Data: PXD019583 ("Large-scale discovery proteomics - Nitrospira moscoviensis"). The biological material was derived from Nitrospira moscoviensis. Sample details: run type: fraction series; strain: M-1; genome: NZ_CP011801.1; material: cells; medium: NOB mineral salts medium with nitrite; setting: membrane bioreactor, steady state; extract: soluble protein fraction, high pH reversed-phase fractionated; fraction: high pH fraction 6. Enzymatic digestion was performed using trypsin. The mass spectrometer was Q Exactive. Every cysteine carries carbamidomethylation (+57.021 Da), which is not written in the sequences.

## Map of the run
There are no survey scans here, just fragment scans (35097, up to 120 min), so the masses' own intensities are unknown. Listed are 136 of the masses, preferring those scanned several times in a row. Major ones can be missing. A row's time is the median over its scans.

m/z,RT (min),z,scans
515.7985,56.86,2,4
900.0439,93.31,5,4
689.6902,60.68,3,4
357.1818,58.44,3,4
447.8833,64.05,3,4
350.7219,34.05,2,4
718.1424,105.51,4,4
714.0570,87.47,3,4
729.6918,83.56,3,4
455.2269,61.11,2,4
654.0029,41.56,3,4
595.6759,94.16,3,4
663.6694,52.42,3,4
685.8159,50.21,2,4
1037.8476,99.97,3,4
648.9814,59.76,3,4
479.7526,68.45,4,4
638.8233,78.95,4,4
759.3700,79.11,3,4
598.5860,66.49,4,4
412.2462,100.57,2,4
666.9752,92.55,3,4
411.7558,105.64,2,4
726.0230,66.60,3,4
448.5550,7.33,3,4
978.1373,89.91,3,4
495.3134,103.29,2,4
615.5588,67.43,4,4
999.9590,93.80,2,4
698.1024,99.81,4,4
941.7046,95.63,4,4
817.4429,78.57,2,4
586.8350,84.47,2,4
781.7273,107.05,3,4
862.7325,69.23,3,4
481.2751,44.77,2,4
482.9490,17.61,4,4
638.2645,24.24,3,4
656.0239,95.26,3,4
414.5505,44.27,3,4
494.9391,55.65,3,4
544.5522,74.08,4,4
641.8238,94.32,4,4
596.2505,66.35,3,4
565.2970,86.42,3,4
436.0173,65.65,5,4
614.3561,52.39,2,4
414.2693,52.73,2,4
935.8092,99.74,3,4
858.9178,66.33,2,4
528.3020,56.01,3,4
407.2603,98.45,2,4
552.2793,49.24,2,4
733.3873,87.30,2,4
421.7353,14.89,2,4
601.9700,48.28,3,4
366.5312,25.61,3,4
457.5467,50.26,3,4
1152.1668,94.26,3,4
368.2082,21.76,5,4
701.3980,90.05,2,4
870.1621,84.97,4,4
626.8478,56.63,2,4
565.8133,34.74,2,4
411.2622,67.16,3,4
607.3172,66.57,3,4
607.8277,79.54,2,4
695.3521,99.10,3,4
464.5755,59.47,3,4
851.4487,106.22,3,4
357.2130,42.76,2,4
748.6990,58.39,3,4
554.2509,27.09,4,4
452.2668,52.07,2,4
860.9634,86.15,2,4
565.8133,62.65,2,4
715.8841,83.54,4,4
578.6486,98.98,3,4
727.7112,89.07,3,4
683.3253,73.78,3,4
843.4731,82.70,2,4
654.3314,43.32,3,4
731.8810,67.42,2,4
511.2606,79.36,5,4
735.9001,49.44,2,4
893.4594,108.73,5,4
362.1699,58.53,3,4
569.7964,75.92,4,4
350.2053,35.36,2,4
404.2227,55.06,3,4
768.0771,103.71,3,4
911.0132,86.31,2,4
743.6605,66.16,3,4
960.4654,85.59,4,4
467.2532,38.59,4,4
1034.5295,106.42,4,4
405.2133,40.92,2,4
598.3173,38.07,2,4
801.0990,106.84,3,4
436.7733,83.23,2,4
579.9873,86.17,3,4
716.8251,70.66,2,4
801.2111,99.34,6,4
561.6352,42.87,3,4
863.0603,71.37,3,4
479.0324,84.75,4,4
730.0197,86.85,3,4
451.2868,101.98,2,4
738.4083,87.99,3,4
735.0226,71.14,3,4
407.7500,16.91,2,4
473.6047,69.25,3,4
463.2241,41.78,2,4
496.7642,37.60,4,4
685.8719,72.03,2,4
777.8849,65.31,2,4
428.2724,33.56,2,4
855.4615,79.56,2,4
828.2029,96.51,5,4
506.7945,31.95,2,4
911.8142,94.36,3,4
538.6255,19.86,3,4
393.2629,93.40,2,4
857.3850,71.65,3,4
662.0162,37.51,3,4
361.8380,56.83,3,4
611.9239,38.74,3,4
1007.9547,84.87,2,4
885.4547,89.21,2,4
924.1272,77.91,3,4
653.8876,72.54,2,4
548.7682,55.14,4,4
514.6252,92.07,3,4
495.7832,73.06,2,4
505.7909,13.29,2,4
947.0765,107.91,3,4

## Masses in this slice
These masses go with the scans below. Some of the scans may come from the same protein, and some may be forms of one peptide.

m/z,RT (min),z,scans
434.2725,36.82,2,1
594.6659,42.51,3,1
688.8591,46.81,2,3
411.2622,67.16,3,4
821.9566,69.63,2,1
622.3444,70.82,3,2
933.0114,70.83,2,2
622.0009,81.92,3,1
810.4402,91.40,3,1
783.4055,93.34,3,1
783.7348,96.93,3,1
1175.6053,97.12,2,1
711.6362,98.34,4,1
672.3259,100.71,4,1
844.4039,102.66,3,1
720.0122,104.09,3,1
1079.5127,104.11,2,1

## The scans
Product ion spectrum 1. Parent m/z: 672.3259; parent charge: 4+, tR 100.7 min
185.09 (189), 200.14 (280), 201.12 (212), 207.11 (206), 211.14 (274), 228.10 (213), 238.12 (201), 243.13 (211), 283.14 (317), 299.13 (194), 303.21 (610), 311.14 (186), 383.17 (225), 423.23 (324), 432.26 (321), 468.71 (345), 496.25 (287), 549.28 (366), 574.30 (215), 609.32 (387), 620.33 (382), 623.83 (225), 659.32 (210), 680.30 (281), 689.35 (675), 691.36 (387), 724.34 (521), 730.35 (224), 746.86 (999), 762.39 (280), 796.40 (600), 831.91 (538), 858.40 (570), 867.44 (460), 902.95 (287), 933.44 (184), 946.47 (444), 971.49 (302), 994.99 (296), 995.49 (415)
Marked peaks: {"y2 +KR": 303.21, "y3 +E": 432.26, "y9^2+": 574.30, "y10^2+ +V": 623.83, "y11^2+ +M": 689.35, "y12^2+ +D": 746.86, "y13^2+ +V": 796.40, "y14^2+ +A": 831.91, "y15^2+ +A": 867.44, "y16^2+ +A": 902.95, "y17^2+ +S": 946.47, "y18^2+ +P": 994.99, "b3-H2O": 228.10, "b4-H2O": 299.13, "b7-H2O": 680.30, "internal PS": 185.09, "internal FY-CO": 283.14, "internal FY": 311.14, "y18^2+ isotope": 995.49}
Peptide: TGSAFYAPSAAAVDMVEAIMRDEKR (99%)
Source protein: Malate dehydrogenase (mdh, A0A0K2GHM5)
Looks chimeric with: SSAHIYAQIIDDIKGTTLAAASSLDK/4 at m/z 673.10, with b4 383.17, b5 496.25, y5 549.28, y6 620.33, b6 659.32, y7 691.36, b7 730.35, y8 762.39, b8 858.40, b9 971.49

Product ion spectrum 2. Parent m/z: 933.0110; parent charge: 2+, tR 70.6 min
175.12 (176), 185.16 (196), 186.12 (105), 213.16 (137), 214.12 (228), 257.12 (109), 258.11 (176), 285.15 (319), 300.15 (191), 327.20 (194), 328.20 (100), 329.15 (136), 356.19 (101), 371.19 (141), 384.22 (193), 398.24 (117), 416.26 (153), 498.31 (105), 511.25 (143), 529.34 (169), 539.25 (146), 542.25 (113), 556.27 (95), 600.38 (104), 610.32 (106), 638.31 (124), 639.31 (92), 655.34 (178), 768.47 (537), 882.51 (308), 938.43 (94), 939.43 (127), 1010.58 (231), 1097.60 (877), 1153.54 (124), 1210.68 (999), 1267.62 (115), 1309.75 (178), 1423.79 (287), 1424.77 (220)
Marked peaks: {"y1 +R": 175.12, "y3 +QL": 416.26, "y4 +L": 529.34, "y5 +A": 600.38, "y7 +PA": 768.47, "y8 +N": 882.51, "y10 +SQ": 1097.60, "y11 +I": 1210.68, "y12 +V": 1309.75, "y13 +N": 1423.79, "b3 +LAD": 300.15, "b4 +A": 371.19, "b6 +AN": 556.27, "b7 +V": 655.34, "b6-NH3": 539.25, "b7-NH3": 638.31, "internal VI-CO": 185.16, "internal NV-CO": 186.12, "internal VI": 213.16, "internal NV": 214.12, "internal AAN": 257.12, "internal ADA": 258.11, "internal ANV": 285.15, "internal NVI": 327.20, "internal ADAA": 329.15, "internal AANV": 356.19, "internal AALQ": 384.22, "internal ANVI": 398.24}
Peptide: LADAANVISQNPAALQLR (99%)
Source protein: Protein QmcA (NITMOv2_0375, A0A0K2G754)

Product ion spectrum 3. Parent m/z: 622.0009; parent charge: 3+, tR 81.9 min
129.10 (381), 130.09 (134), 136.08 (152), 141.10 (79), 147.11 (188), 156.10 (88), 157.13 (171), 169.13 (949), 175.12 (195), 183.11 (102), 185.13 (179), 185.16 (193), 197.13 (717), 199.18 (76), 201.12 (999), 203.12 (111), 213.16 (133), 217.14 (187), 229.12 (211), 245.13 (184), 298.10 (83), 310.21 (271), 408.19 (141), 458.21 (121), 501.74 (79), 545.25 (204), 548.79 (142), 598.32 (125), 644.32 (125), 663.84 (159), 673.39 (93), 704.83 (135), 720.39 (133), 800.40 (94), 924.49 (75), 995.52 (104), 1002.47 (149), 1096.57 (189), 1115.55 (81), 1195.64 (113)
Marked peaks: {"y1 +K": 147.11, "y8": 924.49, "y9 +A": 995.52, "y10 +T": 1096.57, "y10^2+": 548.79, "y11 +V": 1195.64, "y11^2+": 598.32, "y12^2+ +M": 663.84, "y13^2+ +I": 720.39, "b2 +DI": 229.12, "y1-H2O": 129.10, "y1-NH3": 130.09, "a2": 201.12, "internal IPV": 310.21}
Peptide: DIPVIMVTANHDLANLK (99%)
Source protein: Response regulator (NITMOv2_1124, A0A0K2G9E1)

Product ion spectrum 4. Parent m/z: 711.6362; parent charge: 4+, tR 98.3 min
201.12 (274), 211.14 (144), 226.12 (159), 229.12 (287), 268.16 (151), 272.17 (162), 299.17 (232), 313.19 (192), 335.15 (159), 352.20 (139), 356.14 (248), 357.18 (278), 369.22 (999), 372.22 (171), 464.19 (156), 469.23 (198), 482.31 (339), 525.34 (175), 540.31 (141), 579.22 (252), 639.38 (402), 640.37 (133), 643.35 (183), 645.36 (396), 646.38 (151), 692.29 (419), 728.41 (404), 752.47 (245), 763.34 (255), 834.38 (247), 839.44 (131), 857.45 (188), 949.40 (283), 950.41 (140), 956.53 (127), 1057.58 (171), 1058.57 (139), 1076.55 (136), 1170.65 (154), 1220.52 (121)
Marked peaks: nothing assigned
Peptide: no reliable match

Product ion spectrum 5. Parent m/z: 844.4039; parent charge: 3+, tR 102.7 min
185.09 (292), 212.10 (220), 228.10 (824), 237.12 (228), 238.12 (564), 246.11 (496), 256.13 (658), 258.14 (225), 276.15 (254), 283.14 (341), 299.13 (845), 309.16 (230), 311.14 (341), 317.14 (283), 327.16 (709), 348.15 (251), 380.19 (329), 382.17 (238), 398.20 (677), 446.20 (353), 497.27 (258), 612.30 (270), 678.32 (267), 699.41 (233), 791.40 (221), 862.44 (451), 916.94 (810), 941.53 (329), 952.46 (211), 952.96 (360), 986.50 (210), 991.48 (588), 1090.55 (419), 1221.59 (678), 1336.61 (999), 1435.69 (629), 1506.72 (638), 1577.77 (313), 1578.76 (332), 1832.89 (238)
Marked peaks: {"y2 +EK": 276.15, "y5 +MRD": 678.32, "y6 +I": 791.40, "y7 +A": 862.44, "y8 +E": 991.48, "y9 +V": 1090.55, "y10 +M": 1221.59, "y11 +D": 1336.61, "y12 +V": 1435.69, "y13 +A": 1506.72, "y14 +A": 1577.77, "y17 +PSA": 1832.89, "y17^2+": 916.94, "y18^2+ +A": 952.46, "b3 +TGS": 246.11, "b4 +A": 317.14, "y2-H2O": 258.14, "b3-H2O": 228.10, "b4-H2O": 299.13, "b5-H2O": 446.20, "internal PS": 185.09, "internal APS-H2O": 238.12, "internal APS": 256.13, "internal FY-CO": 283.14, "internal FY": 311.14, "internal APSA": 327.16, "internal AFY": 382.17, "internal PSAAA": 398.20, "internal PSAAAV": 497.27, "y18^2+ isotope": 952.96, "y14 isotope": 1578.76}
Peptide: TGSAFYAPSAAAVDMVEAIMRDEK with an M+1 precursor (99%)
Source protein: Malate dehydrogenase (mdh, A0A0K2GHM5)

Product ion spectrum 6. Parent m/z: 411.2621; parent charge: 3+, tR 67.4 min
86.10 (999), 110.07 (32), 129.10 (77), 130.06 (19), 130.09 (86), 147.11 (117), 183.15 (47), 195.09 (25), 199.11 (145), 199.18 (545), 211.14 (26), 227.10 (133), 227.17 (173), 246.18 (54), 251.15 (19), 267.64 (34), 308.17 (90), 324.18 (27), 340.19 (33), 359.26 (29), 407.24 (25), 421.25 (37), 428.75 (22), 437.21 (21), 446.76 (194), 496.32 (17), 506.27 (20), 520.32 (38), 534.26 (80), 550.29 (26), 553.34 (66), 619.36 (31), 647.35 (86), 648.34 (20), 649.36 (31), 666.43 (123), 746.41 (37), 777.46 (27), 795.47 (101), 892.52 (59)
Marked peaks: {"y1 +K": 147.11, "y2 +V": 246.18, "y3 +L": 359.26, "y4 +H": 496.32, "y5 +G": 553.34, "y6 +L": 666.43, "y7 +E": 795.47, "y8 +P": 892.52, "y8^2+": 446.76, "b2 +LI": 227.17, "y1-H2O": 129.10, "y1-NH3": 130.09, "y7-H2O": 777.46, "a2": 199.18, "internal LP-CO": 183.15, "internal GH": 195.09, "internal PE-CO": 199.11, "internal LP": 211.14, "internal PE": 227.10, "internal HL": 251.15, "internal LGH": 308.17, "internal LPE": 340.19, "internal GHLV": 407.24, "internal LGHL": 421.25, "internal ELGH": 437.21, "internal PELGH": 534.26, "internal PELGHL": 647.35, "immonium L/I": 86.10, "immonium H": 110.07}
Peptide: LILPELGHLVK (99%)
Source protein: Molybdenum cofactor biosynthesis protein B (moaB, A0A0K2GB33)

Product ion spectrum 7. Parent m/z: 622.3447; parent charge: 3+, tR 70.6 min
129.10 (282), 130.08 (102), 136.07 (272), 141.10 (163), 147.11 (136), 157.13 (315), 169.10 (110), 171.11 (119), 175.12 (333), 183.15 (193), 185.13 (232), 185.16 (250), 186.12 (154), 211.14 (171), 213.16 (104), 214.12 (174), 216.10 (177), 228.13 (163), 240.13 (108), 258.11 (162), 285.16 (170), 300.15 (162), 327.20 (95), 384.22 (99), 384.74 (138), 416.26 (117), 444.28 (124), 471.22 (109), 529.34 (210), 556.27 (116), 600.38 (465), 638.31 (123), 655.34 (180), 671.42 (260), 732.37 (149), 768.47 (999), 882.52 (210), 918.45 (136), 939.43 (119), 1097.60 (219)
Same neutral mass as scan 2, in a different charge state and at about the same time. Recurring here: scan 2's b7, y1, y3, y4, y5, y7, y8 and y10.
Marked peaks: {"y1 +R": 175.12, "y3 +QL": 416.26, "y4 +L": 529.34, "y5 +A": 600.38, "y6 +A": 671.42, "y7 +P": 768.47, "y7^2+": 384.74, "y8 +N": 882.52, "y10 +SQ": 1097.60, "b2 +LA": 185.13, "b3 +D": 300.15, "b6 +AAN": 556.27, "b7 +V": 655.34, "b7-NH3": 638.31, "a2": 157.13, "internal PA-CO": 141.10, "internal PA": 169.10, "internal VI-CO": 185.16, "internal NV-CO": 186.12, "internal VI": 213.16, "internal NV": 214.12, "internal SQ": 216.10, "internal PAA": 240.13, "internal ADA": 258.11, "internal ANV": 285.16, "internal NVI": 327.20, "internal AALQ": 384.22}
Peptide: LADAANVISQNPAALQLR (99%)
Source protein: Protein QmcA (NITMOv2_0375, A0A0K2G754)

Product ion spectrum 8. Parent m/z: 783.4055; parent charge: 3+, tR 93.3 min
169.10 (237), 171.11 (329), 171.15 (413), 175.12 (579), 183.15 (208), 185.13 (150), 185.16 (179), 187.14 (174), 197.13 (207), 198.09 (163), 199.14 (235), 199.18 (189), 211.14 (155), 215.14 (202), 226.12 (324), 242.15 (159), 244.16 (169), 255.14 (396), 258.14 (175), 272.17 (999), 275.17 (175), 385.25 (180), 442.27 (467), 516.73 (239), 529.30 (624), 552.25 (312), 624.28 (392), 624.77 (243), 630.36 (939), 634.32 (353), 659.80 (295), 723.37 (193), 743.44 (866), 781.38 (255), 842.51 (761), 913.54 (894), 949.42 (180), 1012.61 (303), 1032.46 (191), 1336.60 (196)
Marked peaks: {"y1 +R": 175.12, "y2 +P": 272.17, "y3 +I": 385.25, "y4 +G": 442.27, "y5 +S": 529.30, "y6 +T": 630.36, "y7 +I": 743.44, "y8 +V": 842.51, "y9 +A": 913.54, "y10 +V": 1012.61, "b2 +VV": 199.14, "b9": 949.42, "b14": 1336.60, "y2-NH3": 255.14, "b10-H2O": 1032.46, "a2": 171.15, "internal AV": 171.11, "internal IP-CO": 183.15, "internal IT-CO": 187.14, "internal IT-H2O": 197.13, "internal IP": 211.14, "internal IT": 215.14, "internal AVA": 242.15, "internal VGT": 258.14}
Peptide: VVGTNGYEETAGSAVAVITSGIPR (99%)
Source protein: Malate dehydrogenase (mdh, A0A0K2GHM5)

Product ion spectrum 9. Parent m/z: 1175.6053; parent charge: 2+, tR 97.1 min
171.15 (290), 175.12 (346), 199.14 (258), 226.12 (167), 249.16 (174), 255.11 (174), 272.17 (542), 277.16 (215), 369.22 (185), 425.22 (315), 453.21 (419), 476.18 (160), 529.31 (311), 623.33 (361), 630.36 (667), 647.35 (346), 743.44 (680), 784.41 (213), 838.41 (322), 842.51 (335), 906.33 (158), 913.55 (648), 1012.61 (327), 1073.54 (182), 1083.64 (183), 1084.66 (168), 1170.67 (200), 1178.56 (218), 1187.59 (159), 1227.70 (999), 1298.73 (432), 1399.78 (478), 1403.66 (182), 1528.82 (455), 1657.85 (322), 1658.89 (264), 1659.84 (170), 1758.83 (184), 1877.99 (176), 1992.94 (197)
Marked peaks: {"y1 +R": 175.12, "y2 +P": 272.17, "y5 +SGI": 529.31, "y6 +T": 630.36, "y7 +I": 743.44, "y8 +V": 842.51, "y9 +A": 913.55, "y10 +V": 1012.61, "y11 +A": 1083.64, "y12 +S": 1170.67, "y13 +G": 1227.70, "y14 +A": 1298.73, "y15 +T": 1399.78, "y16 +E": 1528.82, "y17 +E": 1657.85, "y19 +GY": 1877.99, "b2 +VV": 199.14, "a2": 171.15}
Peptide: VVGTNGYEETAGSAVAVITSGIPR with an M+2 precursor (90%); alternatively VVGTN[+0.9840]GYEETAGSAVAVITSGIPR with an M+1 precursor (10%)
The extra dalton could be deamidation or an isotope peak.
Source protein: Malate dehydrogenase (mdh, A0A0K2GHM5)

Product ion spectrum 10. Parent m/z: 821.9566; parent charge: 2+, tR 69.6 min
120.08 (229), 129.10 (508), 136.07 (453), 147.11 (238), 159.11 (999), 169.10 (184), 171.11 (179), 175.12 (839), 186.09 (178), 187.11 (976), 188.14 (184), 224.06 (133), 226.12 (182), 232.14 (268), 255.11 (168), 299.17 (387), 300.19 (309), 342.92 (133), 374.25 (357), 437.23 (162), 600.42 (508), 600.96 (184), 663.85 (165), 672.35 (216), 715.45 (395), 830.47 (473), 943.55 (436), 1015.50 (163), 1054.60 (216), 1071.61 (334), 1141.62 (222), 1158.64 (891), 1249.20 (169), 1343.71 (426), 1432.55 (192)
Marked peaks: {"y1 +R": 175.12, "y3 +AK": 374.25, "y5 +LL": 600.42, "y6 +D": 715.45, "y7 +D": 830.47, "y8 +L": 943.55, "y9 +Q": 1071.61, "y10 +S": 1158.64, "y12 +GQ": 1343.71, "b2 +SV": 187.11, "b3 +L": 300.19, "y10-NH3": 1141.62, "y12-NH3^2+": 663.85, "b2-H2O": 169.10, "a2": 159.11, "internal LG": 171.11, "internal GQ": 186.09, "internal LGQ": 299.17}
Peptide: SVLGQSQLDDLLAKR (99%)
Source protein: Protein QmcA (NITMOv2_0375, A0A0K2G754)

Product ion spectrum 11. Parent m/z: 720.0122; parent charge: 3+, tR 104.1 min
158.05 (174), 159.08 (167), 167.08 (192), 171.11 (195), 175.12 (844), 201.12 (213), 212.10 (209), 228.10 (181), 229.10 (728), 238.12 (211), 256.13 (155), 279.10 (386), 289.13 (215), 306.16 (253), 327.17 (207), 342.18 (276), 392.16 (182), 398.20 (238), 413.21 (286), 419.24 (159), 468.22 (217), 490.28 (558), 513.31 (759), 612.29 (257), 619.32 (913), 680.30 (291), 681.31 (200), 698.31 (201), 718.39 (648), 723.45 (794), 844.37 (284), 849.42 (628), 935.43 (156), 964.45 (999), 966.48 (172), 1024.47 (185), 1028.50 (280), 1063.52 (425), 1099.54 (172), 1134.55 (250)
Marked peaks: {"y1 +R": 175.12, "y2 +M": 306.16, "y3 +I": 419.24, "y4 +A": 490.28, "y5 +E": 619.32, "y6 +V": 718.39, "y7 +M": 849.42, "y8 +D": 964.45, "y9 +V": 1063.52, "y10 +A": 1134.55, "b2 +TG": 159.08, "b7": 698.31, "b11": 1024.47, "y2-NH3": 289.13, "b3-H2O": 228.10, "b7-H2O": 680.30, "b10-H2O": 935.43, "internal AV": 171.11, "internal APS-H2O": 238.12, "internal APS": 256.13, "internal APSA": 327.17, "internal PSAAA": 398.20}
Peptide: TGSAFYAPSAAAVDMVEAIMR (99%)
Source protein: Malate dehydrogenase (mdh, A0A0K2GHM5)

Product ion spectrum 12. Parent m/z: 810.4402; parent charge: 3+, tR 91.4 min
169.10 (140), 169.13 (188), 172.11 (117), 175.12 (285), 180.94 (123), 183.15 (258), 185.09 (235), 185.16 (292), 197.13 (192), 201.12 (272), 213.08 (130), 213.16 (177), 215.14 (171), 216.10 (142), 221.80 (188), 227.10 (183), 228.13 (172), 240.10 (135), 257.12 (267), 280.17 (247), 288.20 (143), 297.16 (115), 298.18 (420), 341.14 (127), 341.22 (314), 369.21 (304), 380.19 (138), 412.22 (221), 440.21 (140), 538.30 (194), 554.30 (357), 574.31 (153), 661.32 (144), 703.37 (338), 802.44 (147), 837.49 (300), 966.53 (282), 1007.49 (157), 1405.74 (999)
Marked peaks: {"y1 +R": 175.12, "y2 +L": 288.20, "y4 +HE": 554.30, "y7 +ALV": 837.49, "y8 +E": 966.53, "y12": 1405.74, "y12^2+": 703.37, "b2 +LV": 213.16, "b3 +Q": 341.22, "b5-H2O": 538.30, "a2": 185.16, "internal AP": 169.10, "internal VP-CO": 169.13, "internal PS": 185.09, "internal VP": 197.13, "internal SL": 201.12, "internal QS": 216.10, "internal PE": 227.10, "internal VQ": 228.13, "internal QQ": 257.12, "internal PSL-H2O": 280.17, "internal PSL": 298.18, "internal PEN": 341.14, "internal PSLA": 369.21, "internal HEL": 380.19, "internal QSVP": 412.22, "internal PENV": 440.21}
Peptide: LVQQSVPSLAPENVEALVHELR with an M+1 precursor (90%)
Source protein: Oxygen sensor histidine kinase NreB (NITMOv2_3902, A0A0K2GHF8)

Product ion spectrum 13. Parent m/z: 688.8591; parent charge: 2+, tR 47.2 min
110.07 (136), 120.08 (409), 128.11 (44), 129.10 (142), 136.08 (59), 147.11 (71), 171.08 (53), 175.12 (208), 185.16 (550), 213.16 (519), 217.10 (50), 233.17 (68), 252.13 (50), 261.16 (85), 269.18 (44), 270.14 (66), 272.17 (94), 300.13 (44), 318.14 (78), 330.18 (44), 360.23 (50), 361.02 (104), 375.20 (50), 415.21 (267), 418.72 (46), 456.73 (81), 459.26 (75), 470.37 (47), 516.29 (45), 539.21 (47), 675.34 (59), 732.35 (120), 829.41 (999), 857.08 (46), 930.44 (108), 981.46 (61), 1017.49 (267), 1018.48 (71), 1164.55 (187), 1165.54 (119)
Marked peaks: {"y1 +R": 175.12, "y4 +NAV": 459.26, "y6 +SE": 675.34, "y7 +G": 732.35, "y8 +P": 829.41, "y8^2+": 415.21, "y10 +ST": 1017.49, "y11 +F": 1164.55, "b2 +VL": 213.16, "b3 +F": 360.23, "y9-H2O^2+": 456.73, "a2": 185.16, "internal LF-CO": 233.17, "internal LF": 261.16, "immonium F": 120.08}
Peptide: VLFSTPGSENAVR (99%)
Source protein: Molybdenum cofactor biosynthesis protein B (moaB, A0A0K2GB33)

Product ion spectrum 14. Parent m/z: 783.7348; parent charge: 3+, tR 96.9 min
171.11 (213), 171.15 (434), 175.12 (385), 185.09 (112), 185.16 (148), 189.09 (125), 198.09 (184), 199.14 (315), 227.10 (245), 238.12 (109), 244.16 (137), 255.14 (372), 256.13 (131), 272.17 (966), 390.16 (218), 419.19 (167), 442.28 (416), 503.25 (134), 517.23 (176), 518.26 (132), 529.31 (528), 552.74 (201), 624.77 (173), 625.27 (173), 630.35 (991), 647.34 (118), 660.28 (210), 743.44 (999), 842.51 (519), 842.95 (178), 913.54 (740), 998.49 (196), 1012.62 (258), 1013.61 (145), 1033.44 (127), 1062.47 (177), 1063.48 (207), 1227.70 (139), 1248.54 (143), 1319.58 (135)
Relative to scan 8, the neutral mass is about 0.99 Da heavier. Recurring here: scan 8's y2, y4, y5, y6, y7, y8, y9 and y10.
Marked peaks: {"y1 +R": 175.12, "y2 +P": 272.17, "y4 +GI": 442.28, "y5 +S": 529.31, "y6 +T": 630.35, "y7 +I": 743.44, "y8 +V": 842.51, "y9 +A": 913.54, "y10 +V": 1012.62, "y13 +GSA": 1227.70, "b2 +VV": 199.14, "y2-NH3": 255.14, "b10-H2O": 1033.44, "b13-H2O": 1248.54, "b14-H2O": 1319.58, "a2": 171.15, "internal AV": 171.11, "internal TS": 189.09}
Peptide: VVGTN[+0.9840]GYEETAGSAVAVITSGIPR (80%)
Source protein: Malate dehydrogenase (mdh, A0A0K2GHM5), if the peptide is right

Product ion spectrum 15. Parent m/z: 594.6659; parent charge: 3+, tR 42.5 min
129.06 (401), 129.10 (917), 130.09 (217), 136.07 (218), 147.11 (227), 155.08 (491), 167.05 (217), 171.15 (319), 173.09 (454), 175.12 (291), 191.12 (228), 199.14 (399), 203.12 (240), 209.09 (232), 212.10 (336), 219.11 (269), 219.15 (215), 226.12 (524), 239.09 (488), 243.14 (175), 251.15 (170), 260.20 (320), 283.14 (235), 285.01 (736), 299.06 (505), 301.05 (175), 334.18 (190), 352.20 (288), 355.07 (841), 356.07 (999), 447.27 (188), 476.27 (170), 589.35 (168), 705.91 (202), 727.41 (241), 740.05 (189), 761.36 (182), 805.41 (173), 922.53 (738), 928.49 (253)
Marked peaks: {"y1 +K": 147.11, "y2 +L": 260.20, "y4 +SE": 476.27, "y5 +L": 589.35, "y8 +PVH": 922.53, "y12^2+": 705.91, "b2 +AG": 129.06, "y1-H2O": 129.10, "y1-NH3": 130.09, "b4-H2O": 283.14}
Peptide: AGATAFVNKPVHLSELK (90%)
Source protein: Putative Response regulator, CheY-like (NITMOv2_3990, A0A0K2GHN0)

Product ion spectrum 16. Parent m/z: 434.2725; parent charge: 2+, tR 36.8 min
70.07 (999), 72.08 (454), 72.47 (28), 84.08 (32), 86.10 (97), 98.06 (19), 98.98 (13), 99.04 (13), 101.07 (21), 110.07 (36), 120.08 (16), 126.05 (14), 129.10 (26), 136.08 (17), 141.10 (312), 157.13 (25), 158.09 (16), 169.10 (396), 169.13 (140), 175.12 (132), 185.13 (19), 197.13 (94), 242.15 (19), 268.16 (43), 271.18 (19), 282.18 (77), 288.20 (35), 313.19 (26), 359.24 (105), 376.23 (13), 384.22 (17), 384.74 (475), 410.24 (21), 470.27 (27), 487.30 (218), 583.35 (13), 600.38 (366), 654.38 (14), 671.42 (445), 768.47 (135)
Marked peaks: {"y1 +R": 175.12, "y2 +L": 288.20, "y3 +A": 359.24, "y4 +Q": 487.30, "y5 +L": 600.38, "y6 +A": 671.42, "y7 +P": 768.47, "y7^2+": 384.74, "b2 +VP": 197.13, "b3 +A": 268.16, "y1-NH3": 158.09, "y2-NH3": 271.18, "y4-NH3": 470.27, "y5-NH3": 583.35, "y6-NH3": 654.38, "y7-NH3^2+": 376.23, "a2": 169.13, "internal PA-CO": 141.10, "internal AL-CO": 157.13, "internal PA": 169.10, "internal AL": 185.13, "internal LQ": 242.15, "internal PAL": 282.18, "internal ALQ": 313.19, "internal ALQA": 384.22, "internal PALQ": 410.24, "immonium P": 70.07, "immonium V": 72.08, "immonium L/I": 86.10, "immonium Q": 101.07}
Peptide: VPALQALR (99%)
Source protein: Heme-binding protein (NITMOv2_0998, A0A0K2G927)

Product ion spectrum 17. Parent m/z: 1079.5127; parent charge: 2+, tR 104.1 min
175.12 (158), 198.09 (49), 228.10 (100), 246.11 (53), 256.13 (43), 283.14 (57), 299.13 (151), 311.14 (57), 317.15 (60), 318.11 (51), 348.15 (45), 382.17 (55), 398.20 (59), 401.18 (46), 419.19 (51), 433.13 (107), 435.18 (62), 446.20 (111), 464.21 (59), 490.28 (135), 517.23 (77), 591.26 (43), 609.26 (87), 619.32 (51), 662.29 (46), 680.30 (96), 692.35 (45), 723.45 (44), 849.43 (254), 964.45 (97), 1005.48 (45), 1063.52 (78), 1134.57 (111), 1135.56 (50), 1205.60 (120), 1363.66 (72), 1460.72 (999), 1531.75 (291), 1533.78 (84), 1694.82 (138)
The same neutral mass as scan 11, in a different charge state and at about the same time. Shared peaks include scan 11's y1, y4, y5, y7, y8, y9 and y10.
Marked peaks: {"y1 +R": 175.12, "y4 +AIM": 490.28, "y5 +E": 619.32, "y7 +MV": 849.43, "y8 +D": 964.45, "y9 +V": 1063.52, "y10 +A": 1134.57, "y11 +A": 1205.60, "y13 +SA": 1363.66, "y14 +P": 1460.72, "y15 +A": 1531.75, "y16 +Y": 1694.82, "b3 +TGS": 246.11, "b4 +A": 317.15, "b5 +F": 464.21, "b3-H2O": 228.10, "b4-H2O": 299.13, "b5-H2O": 446.20, "b6-H2O": 609.26, "b7-H2O": 680.30, "internal APS": 256.13, "internal FY-CO": 283.14, "internal FY": 311.14, "internal AFY": 382.17, "internal PSAAA": 398.20, "internal YAPS": 419.19}
Peptide: TGSAFYAPSAAAVDMVEAIMR (99%)
Source protein: Malate dehydrogenase (mdh, A0A0K2GHM5)

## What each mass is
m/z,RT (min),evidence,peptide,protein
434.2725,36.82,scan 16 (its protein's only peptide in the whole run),VPALQALR,Heme-binding protein (A0A0K2G927) (rests on one peptide)
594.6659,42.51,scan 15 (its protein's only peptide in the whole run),AGATAFVNKPVHLSELK,"Putative Response regulator, CheY-like (A0A0K2GHN0) (rests on one peptide)"
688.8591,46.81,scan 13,VLFSTPGSENAVR,moaB
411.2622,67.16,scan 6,LILPELGHLVK,moaB
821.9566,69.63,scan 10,SVLGQSQLDDLLAKR,Protein QmcA (A0A0K2G754)
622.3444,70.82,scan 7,LADAANVISQNPAALQLR,Protein QmcA (A0A0K2G754)
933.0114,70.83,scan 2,LADAANVISQNPAALQLR,Protein QmcA (A0A0K2G754)
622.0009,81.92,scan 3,DIPVIMVTANHDLANLK,Response regulator (A0A0K2G9E1)
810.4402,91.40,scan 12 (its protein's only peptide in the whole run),LVQQSVPSLAPENVEALVHELR with an M+1 precursor,Oxygen sensor histidine kinase NreB (A0A0K2GHF8) (rests on one peptide)
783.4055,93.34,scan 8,VVGTNGYEETAGSAVAVITSGIPR,mdh
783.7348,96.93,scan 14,VVGTN[+0.9840]GYEETAGSAVAVITSGIPR (uncertain),"mdh, if the peptide is right"
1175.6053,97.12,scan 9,VVGTNGYEETAGSAVAVITSGIPR with an M+2 precursor,mdh
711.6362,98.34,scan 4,unassigned,-
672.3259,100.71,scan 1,TGSAFYAPSAAAVDMVEAIMRDEKR,mdh
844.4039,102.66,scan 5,TGSAFYAPSAAAVDMVEAIMRDEK with an M+1 precursor,mdh
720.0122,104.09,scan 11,TGSAFYAPSAAAVDMVEAIMR,mdh
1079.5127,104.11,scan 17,TGSAFYAPSAAAVDMVEAIMR,mdh

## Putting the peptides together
- Scans 1, 5, 8, 9, 11 and 17: 4 peptides of Malate dehydrogenase (mdh, A0A0K2GHM5). These scans cover residues 60-83 and 223-247 of its 312 residues. Scan 14 may belong here too.
- Scans 2, 7 and 10: 2 peptides of Protein QmcA (NITMOv2_0375, A0A0K2G754). These scans cover residues 121-135 and 202-219 of its 254 residues.
- Scans 6 and 13: 2 peptides of Molybdenum cofactor biosynthesis protein B (moaB, A0A0K2GB33). These scans cover residues 138-150 and 156-166 of its 170 residues.